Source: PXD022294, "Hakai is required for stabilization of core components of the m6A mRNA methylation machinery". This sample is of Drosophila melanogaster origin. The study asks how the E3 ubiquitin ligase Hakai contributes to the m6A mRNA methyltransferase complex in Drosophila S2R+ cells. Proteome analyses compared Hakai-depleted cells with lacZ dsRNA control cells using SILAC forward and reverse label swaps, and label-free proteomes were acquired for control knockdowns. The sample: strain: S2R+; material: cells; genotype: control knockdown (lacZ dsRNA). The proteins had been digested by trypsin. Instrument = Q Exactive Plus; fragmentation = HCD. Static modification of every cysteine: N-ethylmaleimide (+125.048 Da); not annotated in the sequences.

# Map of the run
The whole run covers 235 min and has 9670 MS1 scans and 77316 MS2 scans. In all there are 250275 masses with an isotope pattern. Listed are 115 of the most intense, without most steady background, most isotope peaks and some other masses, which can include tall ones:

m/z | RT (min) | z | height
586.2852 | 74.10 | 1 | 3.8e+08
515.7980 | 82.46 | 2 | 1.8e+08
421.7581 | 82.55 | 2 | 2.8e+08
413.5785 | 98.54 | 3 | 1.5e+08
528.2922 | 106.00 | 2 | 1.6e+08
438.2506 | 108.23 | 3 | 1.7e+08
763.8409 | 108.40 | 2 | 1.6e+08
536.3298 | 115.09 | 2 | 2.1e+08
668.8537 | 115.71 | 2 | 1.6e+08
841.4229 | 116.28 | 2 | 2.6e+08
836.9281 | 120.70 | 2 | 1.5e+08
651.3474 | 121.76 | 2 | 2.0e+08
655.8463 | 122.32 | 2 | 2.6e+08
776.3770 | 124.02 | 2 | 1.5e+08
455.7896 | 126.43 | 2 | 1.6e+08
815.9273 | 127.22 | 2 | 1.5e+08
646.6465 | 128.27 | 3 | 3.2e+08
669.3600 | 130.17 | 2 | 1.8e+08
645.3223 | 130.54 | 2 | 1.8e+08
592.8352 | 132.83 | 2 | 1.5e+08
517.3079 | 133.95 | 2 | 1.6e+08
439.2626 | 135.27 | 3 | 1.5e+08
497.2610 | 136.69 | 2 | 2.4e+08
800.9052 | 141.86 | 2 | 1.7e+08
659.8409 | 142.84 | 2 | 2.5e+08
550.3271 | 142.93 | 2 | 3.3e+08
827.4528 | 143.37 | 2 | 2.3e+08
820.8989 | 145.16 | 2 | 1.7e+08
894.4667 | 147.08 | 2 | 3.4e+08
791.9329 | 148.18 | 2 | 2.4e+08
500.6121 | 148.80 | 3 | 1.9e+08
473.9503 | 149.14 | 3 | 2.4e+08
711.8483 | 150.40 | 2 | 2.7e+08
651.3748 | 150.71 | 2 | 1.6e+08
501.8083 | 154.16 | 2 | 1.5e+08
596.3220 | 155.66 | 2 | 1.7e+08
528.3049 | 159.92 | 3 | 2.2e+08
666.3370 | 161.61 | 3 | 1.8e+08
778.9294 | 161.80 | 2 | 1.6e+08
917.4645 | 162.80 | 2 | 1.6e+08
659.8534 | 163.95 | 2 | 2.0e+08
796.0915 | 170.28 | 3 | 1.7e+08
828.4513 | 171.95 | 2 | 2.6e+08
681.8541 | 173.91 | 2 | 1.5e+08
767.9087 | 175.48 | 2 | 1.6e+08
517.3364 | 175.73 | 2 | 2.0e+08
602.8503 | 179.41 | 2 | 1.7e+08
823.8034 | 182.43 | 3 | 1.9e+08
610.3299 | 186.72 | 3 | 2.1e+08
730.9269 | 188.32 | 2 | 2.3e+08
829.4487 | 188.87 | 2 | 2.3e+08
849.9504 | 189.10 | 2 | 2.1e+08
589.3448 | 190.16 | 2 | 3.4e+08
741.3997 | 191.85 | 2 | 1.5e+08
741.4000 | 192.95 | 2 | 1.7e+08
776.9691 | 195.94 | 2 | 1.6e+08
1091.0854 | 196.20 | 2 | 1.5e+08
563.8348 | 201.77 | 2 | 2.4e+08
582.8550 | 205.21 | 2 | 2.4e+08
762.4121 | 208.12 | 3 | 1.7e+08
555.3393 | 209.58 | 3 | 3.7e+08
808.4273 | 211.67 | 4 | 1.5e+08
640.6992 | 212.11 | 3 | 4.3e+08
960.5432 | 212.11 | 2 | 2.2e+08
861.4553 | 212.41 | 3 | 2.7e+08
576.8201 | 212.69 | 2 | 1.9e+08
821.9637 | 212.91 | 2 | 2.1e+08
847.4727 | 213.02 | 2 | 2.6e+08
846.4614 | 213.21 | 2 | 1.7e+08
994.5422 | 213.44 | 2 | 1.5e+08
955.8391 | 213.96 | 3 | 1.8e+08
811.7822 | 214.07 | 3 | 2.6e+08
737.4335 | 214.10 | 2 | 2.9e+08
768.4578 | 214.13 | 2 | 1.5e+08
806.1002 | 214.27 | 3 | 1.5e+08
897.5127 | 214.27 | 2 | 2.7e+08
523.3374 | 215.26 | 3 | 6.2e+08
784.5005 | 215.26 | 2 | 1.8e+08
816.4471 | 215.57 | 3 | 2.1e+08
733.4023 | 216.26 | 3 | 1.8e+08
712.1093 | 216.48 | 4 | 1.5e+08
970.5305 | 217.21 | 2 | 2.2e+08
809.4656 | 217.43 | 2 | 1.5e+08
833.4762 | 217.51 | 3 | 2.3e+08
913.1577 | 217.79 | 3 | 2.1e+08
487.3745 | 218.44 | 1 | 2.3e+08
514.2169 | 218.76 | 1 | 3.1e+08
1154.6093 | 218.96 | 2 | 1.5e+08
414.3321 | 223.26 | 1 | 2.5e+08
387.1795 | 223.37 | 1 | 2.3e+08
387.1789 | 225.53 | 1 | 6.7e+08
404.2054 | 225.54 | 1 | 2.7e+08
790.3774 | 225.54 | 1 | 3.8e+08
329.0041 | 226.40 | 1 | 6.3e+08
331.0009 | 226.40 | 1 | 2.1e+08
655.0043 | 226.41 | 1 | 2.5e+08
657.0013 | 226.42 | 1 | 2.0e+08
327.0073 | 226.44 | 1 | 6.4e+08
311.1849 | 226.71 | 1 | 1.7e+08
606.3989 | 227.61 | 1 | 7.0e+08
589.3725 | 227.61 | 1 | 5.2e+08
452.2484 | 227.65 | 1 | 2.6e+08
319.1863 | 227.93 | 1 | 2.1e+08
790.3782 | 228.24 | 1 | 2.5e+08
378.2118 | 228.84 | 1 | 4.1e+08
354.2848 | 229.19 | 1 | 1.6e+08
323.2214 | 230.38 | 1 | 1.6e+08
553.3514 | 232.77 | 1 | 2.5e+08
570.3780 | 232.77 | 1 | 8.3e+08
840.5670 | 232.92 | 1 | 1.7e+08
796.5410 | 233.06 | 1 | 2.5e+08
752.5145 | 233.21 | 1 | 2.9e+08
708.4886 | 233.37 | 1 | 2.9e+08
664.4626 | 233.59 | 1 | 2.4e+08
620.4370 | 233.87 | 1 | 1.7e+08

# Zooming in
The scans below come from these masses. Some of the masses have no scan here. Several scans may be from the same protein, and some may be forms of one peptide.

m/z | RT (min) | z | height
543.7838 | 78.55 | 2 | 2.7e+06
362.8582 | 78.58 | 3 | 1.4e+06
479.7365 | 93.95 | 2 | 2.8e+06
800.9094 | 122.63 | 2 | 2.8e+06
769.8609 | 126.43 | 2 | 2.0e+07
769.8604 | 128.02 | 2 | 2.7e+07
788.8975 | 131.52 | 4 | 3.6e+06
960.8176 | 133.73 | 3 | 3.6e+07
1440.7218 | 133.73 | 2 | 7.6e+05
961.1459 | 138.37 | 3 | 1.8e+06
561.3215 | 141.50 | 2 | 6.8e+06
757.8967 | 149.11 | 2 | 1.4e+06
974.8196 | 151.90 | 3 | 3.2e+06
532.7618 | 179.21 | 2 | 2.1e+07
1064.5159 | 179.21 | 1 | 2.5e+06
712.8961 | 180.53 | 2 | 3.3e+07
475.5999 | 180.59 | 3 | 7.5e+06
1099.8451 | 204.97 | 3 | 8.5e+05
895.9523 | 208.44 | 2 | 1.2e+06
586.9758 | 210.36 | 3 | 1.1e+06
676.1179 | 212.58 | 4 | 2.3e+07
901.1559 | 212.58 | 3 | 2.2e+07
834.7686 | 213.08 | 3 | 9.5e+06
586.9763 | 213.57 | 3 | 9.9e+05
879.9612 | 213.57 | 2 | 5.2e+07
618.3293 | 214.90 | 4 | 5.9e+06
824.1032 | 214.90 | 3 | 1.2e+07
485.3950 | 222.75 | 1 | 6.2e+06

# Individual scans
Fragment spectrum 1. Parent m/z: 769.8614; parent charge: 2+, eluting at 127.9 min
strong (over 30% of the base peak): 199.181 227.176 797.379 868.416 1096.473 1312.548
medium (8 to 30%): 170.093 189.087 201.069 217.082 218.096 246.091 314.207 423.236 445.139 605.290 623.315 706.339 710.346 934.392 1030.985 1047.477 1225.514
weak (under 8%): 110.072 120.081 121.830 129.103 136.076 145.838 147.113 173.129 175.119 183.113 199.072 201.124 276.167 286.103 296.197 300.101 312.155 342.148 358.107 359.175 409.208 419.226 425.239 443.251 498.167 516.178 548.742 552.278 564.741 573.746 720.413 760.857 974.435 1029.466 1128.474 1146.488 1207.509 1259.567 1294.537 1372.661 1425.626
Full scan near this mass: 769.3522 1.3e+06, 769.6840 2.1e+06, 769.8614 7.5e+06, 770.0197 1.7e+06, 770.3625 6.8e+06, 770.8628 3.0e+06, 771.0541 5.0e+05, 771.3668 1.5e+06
Suggested sequence: LLSECASSAEFTR (near certain, 99%)
Peak annotations: 175.12: y1, 276.17: y2, 423.24: y3, 552.28: y4, 623.32: y5, 710.35: y6, 797.38: y7, 868.42: y8, 1096.47: y9, 548.74: y9 2+, 1225.51: y10, 1312.55: y11, 1425.63: y12, 227.18: b2, 314.21: b3, 443.25: b4, 1207.51: y10-H2O, 1294.54: y11-H2O, 296.20: b3-H2O, 425.24: b4-H2O, 199.18: a2, 760.86: prec-H2O 2+, 173.13: int(LS-CO), 183.11: int(LS-H2O), 189.09: int(SE-CO), 199.07: int(SE-H2O), 201.12: int(LS), 217.08: int(SE), 300.10: int(CA), 358.11: int(EC), 445.14: int(SEC), 516.18: int(SECA), 120.08: immonium F

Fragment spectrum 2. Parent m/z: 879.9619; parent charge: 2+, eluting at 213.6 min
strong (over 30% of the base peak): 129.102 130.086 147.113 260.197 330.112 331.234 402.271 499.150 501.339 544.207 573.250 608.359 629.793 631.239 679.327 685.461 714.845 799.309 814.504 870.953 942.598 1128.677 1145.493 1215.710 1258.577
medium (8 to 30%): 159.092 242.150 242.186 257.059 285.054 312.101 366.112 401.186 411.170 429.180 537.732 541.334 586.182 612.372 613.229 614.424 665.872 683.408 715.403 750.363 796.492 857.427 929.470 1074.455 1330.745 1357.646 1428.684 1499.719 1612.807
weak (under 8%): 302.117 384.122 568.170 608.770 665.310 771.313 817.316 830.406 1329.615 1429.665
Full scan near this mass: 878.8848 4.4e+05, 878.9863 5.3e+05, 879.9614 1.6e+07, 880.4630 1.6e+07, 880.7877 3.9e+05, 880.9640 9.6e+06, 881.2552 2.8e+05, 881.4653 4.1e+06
Suggested sequence: CTVDSWKEALVAALK (near certain, 99%)
Peak annotations: 147.11: y1, 260.20: y2, 331.23: y3, 402.27: y4, 501.34: y5, 614.42: y6, 685.46: y7, 814.50: y8, 942.60: y9, 1128.68: y10, 1215.71: y11, 608.36: y11 2+, 1330.75: y12, 665.87: y12 2+, 715.40: y13 2+, 330.11: b2, 429.18: b3, 544.21: b4, 631.24: b5, 817.32: b6, 1074.46: b8, 537.73: b8 2+, 1145.49: b9, 573.25: b9 2+, 1258.58: b10, 629.79: b10 2+, 1357.65: b11, 679.33: b11 2+, 1428.68: b12, 714.85: b12 2+, 1499.72: b13, 750.36: b13 2+, 1612.81: b14, 129.10: y1-H2O, 130.09: y1-NH3, 242.19: y2-H2O, 796.49: y8-H2O, 312.10: b2-H2O, 411.17: b3-H2O, 613.23: b5-H2O, 799.31: b6-H2O, 302.12: a2, 401.19: a3, 870.95: prec-H2O 2+, 242.15: int(VAA), 159.09: immonium W

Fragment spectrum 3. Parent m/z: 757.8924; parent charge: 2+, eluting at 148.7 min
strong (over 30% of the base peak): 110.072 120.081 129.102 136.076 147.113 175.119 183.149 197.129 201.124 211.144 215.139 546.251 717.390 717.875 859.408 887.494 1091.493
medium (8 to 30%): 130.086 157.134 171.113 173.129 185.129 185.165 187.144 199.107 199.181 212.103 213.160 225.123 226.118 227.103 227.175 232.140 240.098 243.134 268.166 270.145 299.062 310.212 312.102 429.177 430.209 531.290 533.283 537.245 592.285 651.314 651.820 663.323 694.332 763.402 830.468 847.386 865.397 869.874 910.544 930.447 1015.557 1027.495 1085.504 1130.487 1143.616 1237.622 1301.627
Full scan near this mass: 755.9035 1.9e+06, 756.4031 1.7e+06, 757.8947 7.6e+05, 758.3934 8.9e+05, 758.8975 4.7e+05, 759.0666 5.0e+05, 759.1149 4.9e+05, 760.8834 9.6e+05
Suggested sequence: [Acetyl]-SLEQQGISVDLAGR (very likely, 85%)
Peak annotations: 175.12: y1, 232.14: y2, 531.29: y5, 717.39: y7, 830.47: y8, 887.49: y9, 1015.56: y10, 1143.62: y11, 243.13: b2, 225.12: b2-H2O, 215.14: a2

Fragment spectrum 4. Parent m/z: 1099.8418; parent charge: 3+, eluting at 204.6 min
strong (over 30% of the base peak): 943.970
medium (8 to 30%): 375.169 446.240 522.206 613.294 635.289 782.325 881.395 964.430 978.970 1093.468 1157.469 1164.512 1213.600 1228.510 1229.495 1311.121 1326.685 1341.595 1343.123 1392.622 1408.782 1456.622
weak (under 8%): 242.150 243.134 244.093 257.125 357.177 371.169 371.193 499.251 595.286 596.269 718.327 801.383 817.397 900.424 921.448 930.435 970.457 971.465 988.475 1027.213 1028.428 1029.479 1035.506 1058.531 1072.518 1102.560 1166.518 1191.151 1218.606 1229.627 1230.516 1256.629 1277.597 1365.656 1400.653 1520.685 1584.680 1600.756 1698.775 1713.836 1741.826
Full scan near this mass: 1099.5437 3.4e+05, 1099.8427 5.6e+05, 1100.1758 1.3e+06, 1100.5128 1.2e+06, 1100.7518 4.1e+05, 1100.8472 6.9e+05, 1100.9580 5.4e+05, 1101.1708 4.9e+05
Suggested sequence: LEQQNPGYKPNTTELQDLAEM[Dioxidation]VMLM[Oxidation]CK (toss-up, 50%); LEQQNPGYKPNTTELQDLAEMVM[Dioxidation]LM[Oxidation]CK (toss-up, 40%)
Peak annotations, taking the likeliest candidate: 375.17: y2, 522.21: y3, 635.29: y4, 1028.43: y7, 1157.47: y8, 1228.51: y9, 1341.60: y10, 1456.62: y11, 1584.68: y12, 964.43: y15 2+, 1343.12: y22 2+, 243.13: b2, 371.19: b3, 499.25: b4, 613.29: b5, 930.44: b8, 1058.53: b9, 1600.76: b14, 1713.84: b15, 921.45: b16 2+, 978.97: b17 2+, 1035.51: b18 2+, 1093.47: y8-CH4SO, 1164.51: y9-CH4SO, 1277.60: y10-CH4SO, 1392.62: y11-CH4SO, 1520.69: y12-CH4SO, 1311.12: y22-CH4SO 2+, 595.29: b5-H2O, 596.27: b5-NH3, 970.46: b17-NH3 2+, 357.18: int(LQD), 371.17: int(QQN), 446.24: int(PGYK)

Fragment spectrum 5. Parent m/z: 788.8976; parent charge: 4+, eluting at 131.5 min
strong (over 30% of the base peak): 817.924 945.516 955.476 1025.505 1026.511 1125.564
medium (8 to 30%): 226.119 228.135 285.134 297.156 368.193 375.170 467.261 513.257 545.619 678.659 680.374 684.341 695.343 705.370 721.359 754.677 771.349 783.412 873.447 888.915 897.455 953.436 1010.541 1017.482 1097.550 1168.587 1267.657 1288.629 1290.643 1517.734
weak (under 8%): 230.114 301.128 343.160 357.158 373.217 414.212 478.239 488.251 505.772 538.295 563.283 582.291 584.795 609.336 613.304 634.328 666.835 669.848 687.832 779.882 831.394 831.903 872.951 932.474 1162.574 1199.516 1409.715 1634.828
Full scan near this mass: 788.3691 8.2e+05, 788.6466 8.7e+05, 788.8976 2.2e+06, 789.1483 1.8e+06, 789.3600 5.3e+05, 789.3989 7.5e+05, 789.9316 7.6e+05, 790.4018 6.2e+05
Suggested sequence: DRINNAVNLDYTQPQAAVAAAPHGYQPTR isolated at M+1 (near certain, 99%)
Peak annotations: 373.22: y3, 721.36: y6, 955.48: y8, 478.24: y8 2+, 1026.51: y9, 1097.55: y10, 1168.59: y11, 584.80: y11 2+, 1267.66: y12, 634.33: y12 2+, 669.85: y13 2+, 1409.72: y14, 705.37: y14 2+, 1634.83: y16, 817.92: y16 2+, 545.62: y16 3+, 932.47: y18 2+, 613.30: b5, 684.34: b6, 783.41: b7, 897.46: b8, 1010.54: b9, 505.77: b9 2+, 1125.56: b10, 563.28: b10 2+, 1288.63: b11, 695.34: b12 2+, 1517.73: b13, 872.95: y17-H2O 2+, 873.45: y17-NH3 2+, 368.19: b3-NH3, 226.12: int(QP), 228.14: int(IN), 230.11: int(TQ), 297.16: int(PQA), 343.16: int(NLD), 467.26: int(PQAAV), 538.30: int(PQAAVA)

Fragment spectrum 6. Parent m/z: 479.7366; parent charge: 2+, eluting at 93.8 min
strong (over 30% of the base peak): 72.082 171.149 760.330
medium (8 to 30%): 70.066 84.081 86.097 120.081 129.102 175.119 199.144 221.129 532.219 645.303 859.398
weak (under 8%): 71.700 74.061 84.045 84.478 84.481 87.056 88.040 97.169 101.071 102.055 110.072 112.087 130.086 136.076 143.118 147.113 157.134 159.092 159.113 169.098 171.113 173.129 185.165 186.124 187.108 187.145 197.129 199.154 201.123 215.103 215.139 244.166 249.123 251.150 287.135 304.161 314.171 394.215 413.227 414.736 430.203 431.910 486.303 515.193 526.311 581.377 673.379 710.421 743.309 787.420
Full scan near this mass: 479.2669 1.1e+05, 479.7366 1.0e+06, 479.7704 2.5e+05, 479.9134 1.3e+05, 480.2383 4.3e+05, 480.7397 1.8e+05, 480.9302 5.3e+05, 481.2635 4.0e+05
Suggested sequence: VVDICER (near certain, 99%)
Peak annotations: 175.12: y1, 304.16: y2, 532.22: y3, 645.30: y4, 760.33: y5, 859.40: y6, 430.20: y6 2+, 199.14: b2, 314.17: b3, 287.14: y2-NH3, 515.19: y3-NH3, 743.31: y5-NH3, 171.15: a2, 187.11: int(VD-CO), 215.10: int(VD), 72.08: immonium V, 84.05: immonium E-H2O, 86.10: immonium L/I, 88.04: immonium D, 102.06: immonium E, 112.09: immonium R-NH3
Probably co-isolated: GLNFLHTR (2+), giving 171.11: b2, 413.23: y3, 526.31: y4, 673.38: y5, 787.42: y6

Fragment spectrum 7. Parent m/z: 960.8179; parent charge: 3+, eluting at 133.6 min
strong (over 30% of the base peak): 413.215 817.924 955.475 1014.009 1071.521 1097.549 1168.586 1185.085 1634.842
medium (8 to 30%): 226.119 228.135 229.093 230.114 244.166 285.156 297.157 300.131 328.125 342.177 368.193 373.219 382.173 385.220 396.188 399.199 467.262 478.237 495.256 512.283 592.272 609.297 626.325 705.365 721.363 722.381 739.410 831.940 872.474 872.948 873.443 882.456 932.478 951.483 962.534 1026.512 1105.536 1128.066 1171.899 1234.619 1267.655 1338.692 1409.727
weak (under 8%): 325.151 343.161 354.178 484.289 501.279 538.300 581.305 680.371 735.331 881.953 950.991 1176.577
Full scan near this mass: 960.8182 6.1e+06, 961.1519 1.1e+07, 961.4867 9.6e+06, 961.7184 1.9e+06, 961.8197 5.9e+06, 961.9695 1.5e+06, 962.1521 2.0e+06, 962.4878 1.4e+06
Suggested sequence: INNAVNLDYTQPQAAVAAAPHGYQPTR (near certain, 99%)
Peak annotations: 373.22: y3, 501.28: y4, 721.36: y6, 955.48: y8, 478.24: y8 2+, 1026.51: y9, 1097.55: y10, 1168.59: y11, 1267.66: y12, 1338.69: y13, 1409.73: y14, 705.37: y14 2+, 1634.84: y16, 817.92: y16 2+, 881.95: y17 2+, 932.48: y18 2+, 1014.01: y19 2+, 1071.52: y20 2+, 1128.07: y21 2+, 1185.09: y22 2+, 1234.62: y23 2+, 228.14: b2, 342.18: b3, 413.22: b4, 512.28: b5, 626.33: b6, 739.41: b7, 872.95: y17-H2O 2+, 873.44: y17-NH3 2+, 1176.58: y22-NH3 2+, 325.15: b3-NH3, 396.19: b4-NH3, 495.26: b5-NH3, 609.30: b6-NH3, 722.38: b7-NH3, 385.22: a4, 484.29: a5, 226.12: int(QP), 229.09: int(NN), 230.11: int(TQ), 285.16: int(NAV), 297.16: int(PQA), 300.13: int(NNA), 343.16: int(NLD), 354.18: int(QPQ), 368.19: int(PQAA), 399.20: int(NNAV), 467.26: int(PQAAV), 538.30: int(PQAAVA), 882.46: y17 2+ isotope

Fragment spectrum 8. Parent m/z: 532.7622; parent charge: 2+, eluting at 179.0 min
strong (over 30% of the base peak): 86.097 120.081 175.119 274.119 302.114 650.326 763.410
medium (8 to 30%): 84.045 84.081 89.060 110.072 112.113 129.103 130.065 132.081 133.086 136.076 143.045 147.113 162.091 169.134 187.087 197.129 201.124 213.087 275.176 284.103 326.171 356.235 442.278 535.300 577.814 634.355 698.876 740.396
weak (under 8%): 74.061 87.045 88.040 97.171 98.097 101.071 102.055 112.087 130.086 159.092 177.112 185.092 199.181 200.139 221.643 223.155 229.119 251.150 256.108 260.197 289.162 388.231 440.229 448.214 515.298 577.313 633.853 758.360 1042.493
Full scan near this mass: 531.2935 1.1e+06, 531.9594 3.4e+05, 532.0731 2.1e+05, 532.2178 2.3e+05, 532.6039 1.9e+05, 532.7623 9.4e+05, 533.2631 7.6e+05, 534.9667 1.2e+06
Suggested sequence: DWLDFVNR (near certain, 99%)
Peak annotations: 175.12: y1, 289.16: y2, 388.23: y3, 535.30: y4, 650.33: y5, 763.41: y6, 302.11: b2, 284.10: b2-H2O, 88.04: a1, 274.12: a2, 201.12: int(LD-CO), 229.12: int(LD), 86.10: immonium L/I, 112.09: immonium R-NH3, 120.08: immonium F, 159.09: immonium W

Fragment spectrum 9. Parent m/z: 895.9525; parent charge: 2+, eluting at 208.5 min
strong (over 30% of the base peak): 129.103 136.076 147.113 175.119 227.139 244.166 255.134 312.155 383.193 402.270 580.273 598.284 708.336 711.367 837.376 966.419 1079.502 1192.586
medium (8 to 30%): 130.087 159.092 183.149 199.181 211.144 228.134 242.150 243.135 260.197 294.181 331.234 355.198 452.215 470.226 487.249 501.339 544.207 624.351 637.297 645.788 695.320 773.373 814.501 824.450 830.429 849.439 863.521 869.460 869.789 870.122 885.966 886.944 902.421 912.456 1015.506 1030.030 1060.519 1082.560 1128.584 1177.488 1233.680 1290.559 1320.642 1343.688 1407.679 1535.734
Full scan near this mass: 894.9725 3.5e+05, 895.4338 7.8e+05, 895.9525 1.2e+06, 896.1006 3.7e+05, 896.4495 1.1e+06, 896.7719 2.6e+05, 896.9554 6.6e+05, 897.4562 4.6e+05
Compared with scan 2, this peptide measures about 31.98 Da heavier. Shared peaks include scan 2's b4, y1, y2, y3, y4, y5 and y8. Moved by the same mass, divided by the ion's charge: that scan's b9 to 1177.49, b10 to 1290.56, b10 2+ to 645.79, b11 2+ to 695.32, y11 2+ to 624.35.
Suggested sequence: CTVDSW[Dioxidation]KEALVAALK (very likely, 85%)
Peak annotations: 147.11: y1, 260.20: y2, 331.23: y3, 402.27: y4, 501.34: y5, 814.50: y8, 624.35: y11 2+, 544.21: b4, 1177.49: b9, 1290.56: b10, 645.79: b10 2+, 695.32: b11 2+, 129.10: y1-H2O, 130.09: y1-NH3, 886.94: prec-H2O 2+, 159.09: immonium W

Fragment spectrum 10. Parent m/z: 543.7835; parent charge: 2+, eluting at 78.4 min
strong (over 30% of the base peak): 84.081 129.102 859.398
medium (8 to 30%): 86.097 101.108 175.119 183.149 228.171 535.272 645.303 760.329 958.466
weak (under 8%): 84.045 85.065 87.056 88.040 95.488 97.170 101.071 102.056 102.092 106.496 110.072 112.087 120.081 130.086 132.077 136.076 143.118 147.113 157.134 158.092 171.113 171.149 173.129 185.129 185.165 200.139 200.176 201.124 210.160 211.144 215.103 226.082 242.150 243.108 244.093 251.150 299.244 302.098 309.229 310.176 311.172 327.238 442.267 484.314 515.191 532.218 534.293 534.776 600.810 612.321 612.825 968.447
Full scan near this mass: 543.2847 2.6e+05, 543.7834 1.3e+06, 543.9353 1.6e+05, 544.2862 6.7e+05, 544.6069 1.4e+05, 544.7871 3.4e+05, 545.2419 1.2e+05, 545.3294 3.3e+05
Compared with scan 6, this peptide measures about 128.09 Da heavier. The peaks in common include scan 6's y1, y3, y4, y5 and y6. Shifted by that mass: scan 6's b2 to 327.24 (b3 here), b3 to 442.27 (b4 here).
Suggested sequence: KVVDICER (near certain, 99%)
Peak annotations: 175.12: y1, 532.22: y3, 645.30: y4, 760.33: y5, 859.40: y6, 958.47: y7, 228.17: b2, 327.24: b3, 442.27: b4, 158.09: y1-NH3, 515.19: y3-NH3, 210.16: b2-H2O, 211.14: b2-NH3, 309.23: b3-H2O, 101.11: a1, 200.18: a2, 299.24: a3, 534.78: prec-H2O 2+, 535.27: prec-NH3 2+, 215.10: int(VD), 84.05: immonium E-H2O, 84.08: immonium K-NH3, 86.10: immonium L/I, 88.04: immonium D, 102.06: immonium E, 112.09: immonium R-NH3

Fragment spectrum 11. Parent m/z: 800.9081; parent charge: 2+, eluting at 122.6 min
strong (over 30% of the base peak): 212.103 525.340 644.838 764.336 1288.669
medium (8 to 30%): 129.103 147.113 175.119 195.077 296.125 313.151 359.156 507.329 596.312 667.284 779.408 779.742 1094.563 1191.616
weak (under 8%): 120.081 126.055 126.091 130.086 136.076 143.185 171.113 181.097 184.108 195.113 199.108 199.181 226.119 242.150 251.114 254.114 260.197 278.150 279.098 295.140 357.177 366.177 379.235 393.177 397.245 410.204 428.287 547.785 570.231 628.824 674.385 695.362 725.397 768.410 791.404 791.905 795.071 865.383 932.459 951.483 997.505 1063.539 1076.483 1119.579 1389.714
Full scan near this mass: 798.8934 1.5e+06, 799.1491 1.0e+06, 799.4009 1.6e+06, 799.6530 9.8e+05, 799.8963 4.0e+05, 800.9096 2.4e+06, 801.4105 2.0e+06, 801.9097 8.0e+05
Suggested sequence: NPTPPPGWNDPPALK (near certain, 99%)
Peak annotations: 147.11: y1, 260.20: y2, 428.29: y4, 525.34: y5, 997.51: y9, 1094.56: y10, 547.79: y10 2+, 1191.62: y11, 596.31: y11 2+, 1288.67: y12, 644.84: y12 2+, 1389.71: y13, 695.36: y13 2+, 212.10: b2, 313.15: b3, 410.20: b4, 1076.48: b10, 129.10: y1-H2O, 130.09: y1-NH3, 195.08: b2-NH3, 295.14: b3-H2O, 296.13: b3-NH3, 393.18: b4-NH3, 184.11: a2, 791.91: prec-H2O 2+, 171.11: int(PT-CO), 181.10: int(PT-H2O), 195.11: int(PP), 199.11: int(PT), 379.24: int(PPAL), 570.23: int(PGWND), 667.28: int(PPGWND)

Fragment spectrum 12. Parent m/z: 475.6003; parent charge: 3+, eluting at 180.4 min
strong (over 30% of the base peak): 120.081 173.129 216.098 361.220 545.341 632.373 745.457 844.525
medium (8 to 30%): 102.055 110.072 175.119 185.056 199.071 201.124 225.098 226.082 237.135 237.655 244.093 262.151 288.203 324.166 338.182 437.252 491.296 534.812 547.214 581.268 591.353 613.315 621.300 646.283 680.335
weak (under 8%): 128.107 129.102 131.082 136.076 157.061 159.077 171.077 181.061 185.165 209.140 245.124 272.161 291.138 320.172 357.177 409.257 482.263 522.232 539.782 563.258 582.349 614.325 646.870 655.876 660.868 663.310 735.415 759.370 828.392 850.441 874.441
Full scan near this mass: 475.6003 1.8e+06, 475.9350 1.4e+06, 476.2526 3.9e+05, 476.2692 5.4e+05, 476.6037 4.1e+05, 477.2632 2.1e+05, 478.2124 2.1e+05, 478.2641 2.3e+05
Suggested sequence: NELSHVISALVSR (near certain, 99%)
Peak annotations: 175.12: y1, 262.15: y2, 361.22: y3, 237.66: y4 2+, 545.34: y5, 632.37: y6, 745.46: y7, 844.53: y8, 491.30: y9 2+, 534.81: y10 2+, 591.35: y11 2+, 655.88: y12 2+, 244.09: b2, 357.18: b3, 581.27: b5, 291.14: b5 2+, 680.34: b6, 245.12: y2-NH3, 582.35: y11-H2O 2+, 646.87: y12-H2O 2+, 226.08: b2-H2O, 563.26: b5-H2O, 663.31: b6-NH3, 216.10: a2, 131.08: int(SA-CO), 159.08: int(SA), 173.13: int(LS-CO), 201.12: int(LS), 209.14: int(HV-CO), 225.10: int(SH), 237.14: int(HV), 272.16: int(ISA), 320.17: int(LSH-H2O), 324.17: int(SHV), 338.18: int(LSH), 437.25: int(LSHV), 102.06: immonium E, 110.07: immonium H

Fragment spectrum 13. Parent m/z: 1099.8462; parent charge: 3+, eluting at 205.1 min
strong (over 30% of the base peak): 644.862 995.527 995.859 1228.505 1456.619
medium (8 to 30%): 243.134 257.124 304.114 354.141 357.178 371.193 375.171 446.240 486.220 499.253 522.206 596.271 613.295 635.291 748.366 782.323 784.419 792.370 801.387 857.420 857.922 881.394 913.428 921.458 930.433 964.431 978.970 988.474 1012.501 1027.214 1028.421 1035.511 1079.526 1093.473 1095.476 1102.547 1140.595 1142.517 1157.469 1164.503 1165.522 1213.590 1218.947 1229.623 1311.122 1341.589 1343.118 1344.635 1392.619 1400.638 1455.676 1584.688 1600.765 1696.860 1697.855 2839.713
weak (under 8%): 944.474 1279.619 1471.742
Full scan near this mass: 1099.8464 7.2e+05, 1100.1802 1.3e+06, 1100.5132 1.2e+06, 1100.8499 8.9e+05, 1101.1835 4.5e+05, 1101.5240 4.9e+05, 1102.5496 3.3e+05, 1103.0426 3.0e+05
Suggested sequence: LEQQNPGYKPNTTELQDLAEMVM[Dioxidation]LM[Oxidation]CK (toss-up, 50%); LEQQNPGYKPNTTELQDLAEM[Oxidation]VMLM[Dioxidation]CK (long shot, 25%); LEQQNPGYKPNTTELQDLAEM[Oxidation]VM[Dioxidation]LMCK (long shot, 10%)
Peak annotations, taking the likeliest candidate: 375.17: y2, 522.21: y3, 635.29: y4, 1028.42: y7, 1157.47: y8, 1228.51: y9, 1341.59: y10, 1456.62: y11, 1584.69: y12, 964.43: y15 2+, 1343.12: y22 2+, 243.13: b2, 371.19: b3, 499.25: b4, 613.30: b5, 930.43: b8, 1600.77: b14, 857.42: b15 2+, 921.46: b16 2+, 978.97: b17 2+, 1035.51: b18 2+, 1093.47: y8-CH4SO, 1164.50: y9-CH4SO, 1392.62: y11-CH4SO, 1311.12: y22-CH4SO 2+, 596.27: b5-NH3, 792.37: b14-NH3 2+, 357.18: int(LQD), 446.24: int(PGYK), 486.22: int(ELQD), 857.92: b15 2+ isotope

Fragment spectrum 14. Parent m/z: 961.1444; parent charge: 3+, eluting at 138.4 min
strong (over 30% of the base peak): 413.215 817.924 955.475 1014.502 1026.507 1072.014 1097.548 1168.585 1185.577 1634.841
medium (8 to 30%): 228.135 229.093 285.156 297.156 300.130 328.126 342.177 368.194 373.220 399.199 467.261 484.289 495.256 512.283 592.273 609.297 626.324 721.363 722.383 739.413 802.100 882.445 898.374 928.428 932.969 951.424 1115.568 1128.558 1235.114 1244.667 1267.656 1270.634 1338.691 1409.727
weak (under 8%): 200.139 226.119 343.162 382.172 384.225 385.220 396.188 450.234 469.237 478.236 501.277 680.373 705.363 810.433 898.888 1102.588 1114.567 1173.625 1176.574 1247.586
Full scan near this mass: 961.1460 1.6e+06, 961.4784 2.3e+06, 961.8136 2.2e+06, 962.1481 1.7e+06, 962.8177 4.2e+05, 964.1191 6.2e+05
Compared with scan 7, this peptide measures about 0.98 Da heavier. Shared peaks include scan 7's y10, y11, y12, y13, y14, y14 2+, y16 and y16 2+. Shifted by that mass, divided by the ion's charge: scan 7's y17 2+ to 882.45, y18 2+ to 932.97, y19 2+ to 1014.50, y20 2+ to 1072.01, y21 2+ to 1128.56.
Suggested sequence: INNAVNLDYTQ[Deamidated]PQAAVAAAPHGYQPTR (near certain, 99%)
Peak annotations: 373.22: y3, 501.28: y4, 721.36: y6, 955.48: y8, 1026.51: y9, 1097.55: y10, 1168.59: y11, 1267.66: y12, 1338.69: y13, 1409.73: y14, 705.36: y14 2+, 1634.84: y16, 817.92: y16 2+, 882.45: y17 2+, 932.97: y18 2+, 1014.50: y19 2+, 1072.01: y20 2+, 1128.56: y21 2+, 1185.58: y22 2+, 1235.11: y23 2+, 1270.63: y24 2+, 228.14: b2, 342.18: b3, 413.22: b4, 512.28: b5, 626.32: b6, 739.41: b7, 1247.59: b11, 469.24: y8-H2O 2+, 1176.57: y22-H2O 2+, 396.19: b4-NH3, 495.26: b5-NH3, 609.30: b6-NH3, 722.38: b7-NH3, 200.14: a2, 385.22: a4, 484.29: a5, 226.12: int(PQ), 229.09: int(NN), 285.16: int(NAV), 297.16: int(PQA), 300.13: int(NNA), 343.16: int(NLD), 368.19: int(PQAA), 399.20: int(NNAV), 467.26: int(PQAAV)

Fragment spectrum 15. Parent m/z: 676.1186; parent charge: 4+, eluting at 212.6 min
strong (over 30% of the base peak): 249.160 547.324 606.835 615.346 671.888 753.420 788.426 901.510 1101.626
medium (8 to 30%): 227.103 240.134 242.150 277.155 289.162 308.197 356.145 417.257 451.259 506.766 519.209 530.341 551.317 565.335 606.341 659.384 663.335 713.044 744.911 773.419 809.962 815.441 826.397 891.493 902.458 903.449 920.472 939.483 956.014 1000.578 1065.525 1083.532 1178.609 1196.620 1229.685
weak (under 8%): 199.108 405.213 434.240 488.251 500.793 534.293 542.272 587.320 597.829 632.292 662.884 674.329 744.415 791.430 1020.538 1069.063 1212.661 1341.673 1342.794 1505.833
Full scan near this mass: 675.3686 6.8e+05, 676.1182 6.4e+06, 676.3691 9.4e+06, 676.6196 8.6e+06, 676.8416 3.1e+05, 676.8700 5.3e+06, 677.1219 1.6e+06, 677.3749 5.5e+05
Suggested sequence: EKPPLPEEYIYLQTVLEELKNR (near certain, 99%)
Peak annotations: 289.16: y2, 417.26: y3, 530.34: y4, 659.38: y5, 788.43: y6, 901.51: y7, 451.26: y7 2+, 1000.58: y8, 500.79: y8 2+, 1101.63: y9, 551.32: y9 2+, 1229.69: y10, 615.35: y10 2+, 671.89: y11 2+, 1505.83: y12, 753.42: y12 2+, 809.96: y13 2+, 891.49: y14 2+, 956.01: y15 2+, 1020.54: y16 2+, 1069.06: y17 2+, 713.04: y17 3+, 815.44: y20 3+, 565.34: b5, 791.43: b7, 920.47: b8, 1083.53: b9, 542.27: b9 2+, 1196.62: b10, 1212.66: y10-NH3, 606.34: y10-H2O 2+, 606.84: y10-NH3 2+, 662.88: y11-H2O 2+, 744.42: y12-H2O 2+, 744.91: y12-NH3 2+, 240.13: b2-H2O, 434.24: b4-H2O, 547.32: b5-H2O, 773.42: b7-H2O, 902.46: b8-H2O, 903.45: b8-NH3, 1065.53: b9-H2O, 1178.61: b10-H2O, 1341.67: b11-H2O, 199.11: int(PE-CO), 227.10: int(PE), 242.15: int(LQ), 249.16: int(YI-CO), 277.16: int(YI), 308.20: int(PPL), 356.15: int(PEE), 405.21: int(YLQ), 519.21: int(PEEY), 534.29: int(PPLPE), 632.29: int(PEEYI), 663.34: int(PPLPEE)

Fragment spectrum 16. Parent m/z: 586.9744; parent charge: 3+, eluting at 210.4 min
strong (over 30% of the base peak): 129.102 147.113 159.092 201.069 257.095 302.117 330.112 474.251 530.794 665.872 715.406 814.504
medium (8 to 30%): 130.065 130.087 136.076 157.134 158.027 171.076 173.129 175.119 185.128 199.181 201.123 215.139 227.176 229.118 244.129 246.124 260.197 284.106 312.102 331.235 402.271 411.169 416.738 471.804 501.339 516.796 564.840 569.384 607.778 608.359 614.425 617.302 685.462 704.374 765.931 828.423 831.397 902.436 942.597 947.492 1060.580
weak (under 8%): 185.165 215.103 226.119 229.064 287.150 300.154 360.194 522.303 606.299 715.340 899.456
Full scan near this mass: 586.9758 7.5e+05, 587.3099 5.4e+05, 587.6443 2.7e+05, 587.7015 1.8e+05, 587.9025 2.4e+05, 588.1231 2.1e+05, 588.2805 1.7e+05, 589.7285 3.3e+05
The same neutral mass as scan 2, at another charge, but 3 min earlier. The peaks in common include that scan's y5, y6, y7, y8, y9, y11 2+, y12 2+ and y13 2+.
Suggested sequence: CTVDSWKEALVAALK (near certain, 99%)
Peak annotations: 147.11: y1, 260.20: y2, 331.24: y3, 402.27: y4, 501.34: y5, 614.43: y6, 685.46: y7, 814.50: y8, 942.60: y9, 471.80: y9 2+, 564.84: y10 2+, 608.36: y11 2+, 665.87: y12 2+, 715.41: y13 2+, 765.93: y14 2+, 330.11: b2, 129.10: y1-H2O, 130.09: y1-NH3, 312.10: b2-H2O, 411.17: b3-H2O, 201.07: a1, 302.12: a2, 157.13: int(AL-CO), 173.13: int(TV-CO), 185.13: int(AL), 201.12: int(TV), 215.10: int(VD), 159.09: immonium W

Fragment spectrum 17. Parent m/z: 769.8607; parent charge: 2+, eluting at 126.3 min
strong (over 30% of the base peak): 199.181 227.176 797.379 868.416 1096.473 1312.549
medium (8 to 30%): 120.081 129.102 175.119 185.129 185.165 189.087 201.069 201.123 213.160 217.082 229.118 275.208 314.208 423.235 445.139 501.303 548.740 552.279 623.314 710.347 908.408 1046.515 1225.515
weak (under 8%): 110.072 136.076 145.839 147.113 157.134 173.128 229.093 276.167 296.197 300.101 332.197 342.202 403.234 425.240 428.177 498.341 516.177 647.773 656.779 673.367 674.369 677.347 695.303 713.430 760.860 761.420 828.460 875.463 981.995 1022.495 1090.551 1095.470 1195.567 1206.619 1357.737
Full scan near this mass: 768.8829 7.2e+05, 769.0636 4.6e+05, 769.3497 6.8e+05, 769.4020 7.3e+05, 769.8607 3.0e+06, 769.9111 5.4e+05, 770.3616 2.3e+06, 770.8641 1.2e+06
Same precursor as scan 1, but 2 min earlier. Shared peaks include scan 1's y5, y6, y7, y8, y9, y9 2+, y10 and y11.
Suggested sequence: LLSECASSAEFTR (near certain, 99%)
Peak annotations: 175.12: y1, 276.17: y2, 423.24: y3, 552.28: y4, 623.31: y5, 710.35: y6, 797.38: y7, 868.42: y8, 1096.47: y9, 548.74: y9 2+, 1225.52: y10, 1312.55: y11, 656.78: y11 2+, 227.18: b2, 314.21: b3, 647.77: y11-H2O 2+, 296.20: b3-H2O, 425.24: b4-H2O, 199.18: a2, 760.86: prec-H2O 2+, 173.13: int(LS-CO), 189.09: int(SE-CO), 201.12: int(LS), 217.08: int(SE), 300.10: int(CA), 445.14: int(SEC), 516.18: int(SECA), 120.08: immonium F

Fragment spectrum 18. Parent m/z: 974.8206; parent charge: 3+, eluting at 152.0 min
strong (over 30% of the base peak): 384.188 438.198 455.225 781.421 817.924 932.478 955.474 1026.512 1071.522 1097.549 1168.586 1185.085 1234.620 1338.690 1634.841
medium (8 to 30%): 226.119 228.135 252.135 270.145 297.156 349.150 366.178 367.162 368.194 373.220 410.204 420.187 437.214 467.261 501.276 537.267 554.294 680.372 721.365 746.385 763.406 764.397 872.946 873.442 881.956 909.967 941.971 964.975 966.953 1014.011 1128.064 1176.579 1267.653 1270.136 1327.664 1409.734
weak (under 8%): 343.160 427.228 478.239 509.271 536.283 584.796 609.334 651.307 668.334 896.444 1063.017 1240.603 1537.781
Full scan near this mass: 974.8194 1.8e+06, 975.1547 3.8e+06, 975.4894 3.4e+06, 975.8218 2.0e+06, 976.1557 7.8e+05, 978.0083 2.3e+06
Suggested sequence: no confident match

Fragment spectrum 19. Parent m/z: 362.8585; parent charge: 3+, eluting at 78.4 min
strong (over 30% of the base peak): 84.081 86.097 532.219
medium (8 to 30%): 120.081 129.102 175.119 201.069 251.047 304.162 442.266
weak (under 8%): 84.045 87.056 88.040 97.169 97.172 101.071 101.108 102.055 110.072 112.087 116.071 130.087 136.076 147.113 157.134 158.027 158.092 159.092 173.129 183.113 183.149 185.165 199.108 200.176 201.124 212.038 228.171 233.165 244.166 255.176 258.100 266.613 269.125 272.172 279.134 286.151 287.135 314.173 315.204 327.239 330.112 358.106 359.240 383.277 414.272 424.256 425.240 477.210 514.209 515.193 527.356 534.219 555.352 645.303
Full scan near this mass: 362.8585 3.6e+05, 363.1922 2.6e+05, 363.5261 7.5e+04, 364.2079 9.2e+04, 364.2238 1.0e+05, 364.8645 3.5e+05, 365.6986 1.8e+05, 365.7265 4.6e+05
The same neutral mass as scan 10, at another charge and at about the same time. The peaks in common include scan 10's b2, b3, b4, y1, y3 and y4.
Suggested sequence: KVVDICER (near certain, 99%)
Peak annotations: 175.12: y1, 304.16: y2, 532.22: y3, 266.61: y3 2+, 645.30: y4, 228.17: b2, 327.24: b3, 442.27: b4, 555.35: b5, 158.09: y1-NH3, 286.15: y2-H2O, 287.14: y2-NH3, 514.21: y3-H2O, 515.19: y3-NH3, 258.10: y3-NH3 2+, 424.26: b4-H2O, 425.24: b4-NH3, 101.11: a1, 200.18: a2, 414.27: a4, 527.36: a5, 314.17: int(VVD), 330.11: int(CE-CO), 358.11: int(CE), 84.05: immonium E-H2O, 84.08: immonium K-NH3, 86.10: immonium L/I, 88.04: immonium D, 102.06: immonium E, 112.09: immonium R-NH3

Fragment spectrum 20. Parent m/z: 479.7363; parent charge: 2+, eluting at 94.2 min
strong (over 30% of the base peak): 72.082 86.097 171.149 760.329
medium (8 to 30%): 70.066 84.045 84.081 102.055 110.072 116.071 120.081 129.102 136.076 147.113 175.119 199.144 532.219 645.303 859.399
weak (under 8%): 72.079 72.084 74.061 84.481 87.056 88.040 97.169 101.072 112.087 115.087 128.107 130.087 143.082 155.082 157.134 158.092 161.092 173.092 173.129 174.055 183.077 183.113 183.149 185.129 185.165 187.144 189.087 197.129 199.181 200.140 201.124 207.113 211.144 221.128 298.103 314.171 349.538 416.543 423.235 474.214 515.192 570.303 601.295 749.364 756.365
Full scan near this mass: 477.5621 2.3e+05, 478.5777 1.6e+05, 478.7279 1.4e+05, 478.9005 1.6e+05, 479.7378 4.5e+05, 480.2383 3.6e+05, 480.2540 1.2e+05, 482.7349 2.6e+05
The same precursor as scan 6 and at about the same time. The peaks in common include scan 6's b2, b3, y1, y3, y4, y5 and y6.
Suggested sequence: VVDICER (near certain, 99%)
Peak annotations: 175.12: y1, 532.22: y3, 645.30: y4, 760.33: y5, 859.40: y6, 199.14: b2, 314.17: b3, 158.09: y1-NH3, 515.19: y3-NH3, 171.15: a2, 72.08: immonium V, 84.05: immonium E-H2O, 86.10: immonium L/I, 88.04: immonium D, 102.06: immonium E, 112.09: immonium R-NH3

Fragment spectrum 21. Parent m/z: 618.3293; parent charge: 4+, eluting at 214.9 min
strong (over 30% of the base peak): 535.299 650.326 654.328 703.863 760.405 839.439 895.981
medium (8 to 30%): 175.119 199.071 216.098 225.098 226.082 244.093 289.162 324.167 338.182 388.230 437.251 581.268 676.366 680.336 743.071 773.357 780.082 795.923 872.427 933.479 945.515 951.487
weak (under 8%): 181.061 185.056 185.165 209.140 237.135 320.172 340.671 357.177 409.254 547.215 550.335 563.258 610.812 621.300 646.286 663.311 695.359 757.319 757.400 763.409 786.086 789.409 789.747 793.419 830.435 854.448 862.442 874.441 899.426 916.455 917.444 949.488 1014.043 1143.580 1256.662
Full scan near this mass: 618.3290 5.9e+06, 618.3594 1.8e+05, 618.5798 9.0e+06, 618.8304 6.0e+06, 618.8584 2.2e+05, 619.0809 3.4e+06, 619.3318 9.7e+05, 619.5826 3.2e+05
Against scan 12, the neutral mass is about 1045.51 Da heavier. The peaks in common include that scan's b2, b3, b5, b6 and y1. Moved by the same mass, divided by the ion's charge: that scan's y4 2+ to 760.41 (y12 2+ here), y9 2+ to 1014.04 (y17 2+ here).
Suggested sequence: NELSHVISALVSRDWLDFVNR (near certain, 99%)
Peak annotations: 175.12: y1, 289.16: y2, 388.23: y3, 535.30: y4, 650.33: y5, 763.41: y6, 949.49: y7, 610.81: y9 2+, 654.33: y10 2+, 703.86: y11 2+, 760.41: y12 2+, 795.92: y13 2+, 839.44: y14 2+, 895.98: y15 2+, 945.52: y16 2+, 1014.04: y17 2+, 676.37: y17 3+, 743.07: y19 3+, 786.09: y20 3+, 244.09: b2, 357.18: b3, 581.27: b5, 680.34: b6, 340.67: b6 2+, 793.42: b7, 951.49: b9, 854.45: b15 2+, 830.44: y14-H2O 2+, 226.08: b2-H2O, 563.26: b5-H2O, 663.31: b6-NH3, 862.44: b8-H2O, 933.48: b9-H2O, 216.10: a2, 209.14: int(HV-CO), 225.10: int(SH), 237.14: int(HV), 320.17: int(LSH-H2O), 324.17: int(SHV), 338.18: int(LSH), 437.25: int(LSHV)

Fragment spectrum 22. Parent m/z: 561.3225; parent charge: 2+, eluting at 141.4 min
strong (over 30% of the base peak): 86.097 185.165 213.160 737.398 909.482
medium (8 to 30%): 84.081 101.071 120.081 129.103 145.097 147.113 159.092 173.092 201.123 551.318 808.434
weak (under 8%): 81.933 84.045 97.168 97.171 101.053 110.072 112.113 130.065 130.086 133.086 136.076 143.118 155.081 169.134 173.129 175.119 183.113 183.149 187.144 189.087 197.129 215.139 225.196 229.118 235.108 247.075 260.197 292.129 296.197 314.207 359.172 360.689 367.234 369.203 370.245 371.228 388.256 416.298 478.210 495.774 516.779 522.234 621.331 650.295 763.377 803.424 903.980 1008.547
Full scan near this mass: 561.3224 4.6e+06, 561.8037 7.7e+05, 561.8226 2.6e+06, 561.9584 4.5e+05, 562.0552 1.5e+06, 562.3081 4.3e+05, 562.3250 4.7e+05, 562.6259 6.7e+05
Suggested sequence: LVTAWYQLK (near certain, 99%)
Peak annotations: 147.11: y1, 260.20: y2, 388.26: y3, 551.32: y4, 737.40: y5, 369.20: y5 2+, 808.43: y6, 909.48: y7, 1008.55: y8, 213.16: b2, 314.21: b3, 129.10: y1-H2O, 130.09: y1-NH3, 370.25: y3-H2O, 371.23: y3-NH3, 360.69: y5-NH3 2+, 495.77: y8-H2O 2+, 296.20: b3-H2O, 367.23: b4-H2O, 185.17: a2, 145.10: int(TA-CO), 155.08: int(TA-H2O), 173.09: int(TA), 173.13: int(VT-CO), 183.11: int(VT-H2O), 201.12: int(VT), 292.13: int(YQ), 359.17: int(TAW), 478.21: int(WYQ), 522.23: int(TAWY), 84.05: immonium Q-NH3, 84.08: immonium K-NH3, 86.10: immonium L/I, 101.07: immonium Q, 136.08: immonium Y, 159.09: immonium W

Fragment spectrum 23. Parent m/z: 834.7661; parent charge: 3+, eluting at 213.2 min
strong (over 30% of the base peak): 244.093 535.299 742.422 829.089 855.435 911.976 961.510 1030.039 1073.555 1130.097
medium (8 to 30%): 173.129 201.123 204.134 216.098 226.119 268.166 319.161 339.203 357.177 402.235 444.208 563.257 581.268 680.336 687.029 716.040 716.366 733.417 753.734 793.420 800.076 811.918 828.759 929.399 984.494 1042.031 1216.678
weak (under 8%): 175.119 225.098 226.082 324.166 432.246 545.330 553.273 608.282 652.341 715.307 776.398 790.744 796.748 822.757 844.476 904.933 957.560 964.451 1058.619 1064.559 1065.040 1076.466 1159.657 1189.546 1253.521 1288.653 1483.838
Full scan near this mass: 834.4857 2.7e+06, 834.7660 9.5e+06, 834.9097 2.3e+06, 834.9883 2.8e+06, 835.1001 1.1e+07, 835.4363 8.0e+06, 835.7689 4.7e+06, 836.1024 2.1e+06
Compared with scan 21, the neutral mass is about 31.99 Da heavier. Shared peaks include that scan's b2, b3, b5, b6, b7, y1 and y4. Moved by the same mass, divided by the ion's charge: scan 21's y12 2+ to 776.40, y13 2+ to 811.92, y14 2+ to 855.44, y15 2+ to 911.98, y16 2+ to 961.51.
Suggested sequence: NELSHVISALVSRDW[Dioxidation]LDFVNR (very likely, 85%)
Peak annotations: 175.12: y1, 535.30: y4, 776.40: y12 2+, 811.92: y13 2+, 855.44: y14 2+, 911.98: y15 2+, 961.51: y16 2+, 1030.04: y17 2+, 1073.56: y18 2+, 716.04: y18 3+, 1130.10: y19 2+, 753.73: y19 3+, 796.75: y20 3+, 244.09: b2, 357.18: b3, 444.21: b4, 581.27: b5, 680.34: b6, 793.42: b7, 984.49: b17 2+, 964.45: y7-NH3, 1065.04: y18-NH3 2+, 226.08: b2-H2O, 563.26: b5-H2O, 216.10: a2, 553.27: a5, 652.34: a6, 828.76: prec-H2O 3+, 829.09: prec-NH3 3+, 173.13: int(LS-CO), 201.12: int(LS), 225.10: int(SH), 324.17: int(SHV)

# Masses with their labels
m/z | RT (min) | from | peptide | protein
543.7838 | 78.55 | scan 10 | KVVDICER | Sec31
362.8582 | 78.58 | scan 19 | KVVDICER | Sec31
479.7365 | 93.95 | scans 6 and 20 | VVDICER | Sec31
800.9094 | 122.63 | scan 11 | NPTPPPGWNDPPALK | Sec31
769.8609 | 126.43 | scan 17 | LLSECASSAEFTR | Sec31
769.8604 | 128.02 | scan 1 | LLSECASSAEFTR | Sec31
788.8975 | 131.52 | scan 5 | DRINNAVNLDYTQPQAAVAAAPHGYQPTR isolated at M+1 | Sec31
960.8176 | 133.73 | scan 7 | INNAVNLDYTQPQAAVAAAPHGYQPTR | Sec31
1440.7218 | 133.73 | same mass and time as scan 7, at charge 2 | INNAVNLDYTQPQAAVAAAPHGYQPTR | Sec31
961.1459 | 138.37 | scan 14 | INNAVNLDYTQ[Deamidated]PQAAVAAAPHGYQPTR | Sec31
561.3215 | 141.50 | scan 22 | LVTAWYQLK | Sec31
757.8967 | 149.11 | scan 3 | [Acetyl]-SLEQQGISVDLAGR | Sec31
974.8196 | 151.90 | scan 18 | no label | -
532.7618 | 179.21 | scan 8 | DWLDFVNR | Sec31
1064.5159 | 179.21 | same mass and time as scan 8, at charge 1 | DWLDFVNR | Sec31
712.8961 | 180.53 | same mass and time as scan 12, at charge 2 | NELSHVISALVSR | Sec31
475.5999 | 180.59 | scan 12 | NELSHVISALVSR | Sec31
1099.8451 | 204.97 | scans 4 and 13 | LEQQNPGYKPNTTELQDLAEM[Dioxidation]VMLM[Oxidation]CK (site uncertain) | Sec31
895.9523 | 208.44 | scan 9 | CTVDSW[Dioxidation]KEALVAALK | Sec31
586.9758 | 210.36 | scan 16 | CTVDSWKEALVAALK | Sec31
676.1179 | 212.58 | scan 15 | EKPPLPEEYIYLQTVLEELKNR | Sec31
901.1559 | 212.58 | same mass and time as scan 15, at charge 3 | EKPPLPEEYIYLQTVLEELKNR | Sec31
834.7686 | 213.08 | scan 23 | NELSHVISALVSRDW[Dioxidation]LDFVNR | Sec31
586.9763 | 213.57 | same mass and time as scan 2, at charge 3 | CTVDSWKEALVAALK | Sec31
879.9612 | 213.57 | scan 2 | CTVDSWKEALVAALK | Sec31
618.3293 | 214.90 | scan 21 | NELSHVISALVSRDWLDFVNR | Sec31
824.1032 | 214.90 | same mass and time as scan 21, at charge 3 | NELSHVISALVSRDWLDFVNR | Sec31
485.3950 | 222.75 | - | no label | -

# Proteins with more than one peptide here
- Scans 1, 2, 3, 4, 5, 6, 7, 8, 9, 10, 11, 12, 13, 14, 15, 16, 17, 19, 20, 21, 22 and 23: 14 peptides of Protein transport protein Sec31A (Sec31, A1Z7J6). These scans cover residues 596-631, 636-643, 648-660, 675-683, 685-725, 770-798, 998-1012 and 1126-1147 of its 1241 residues.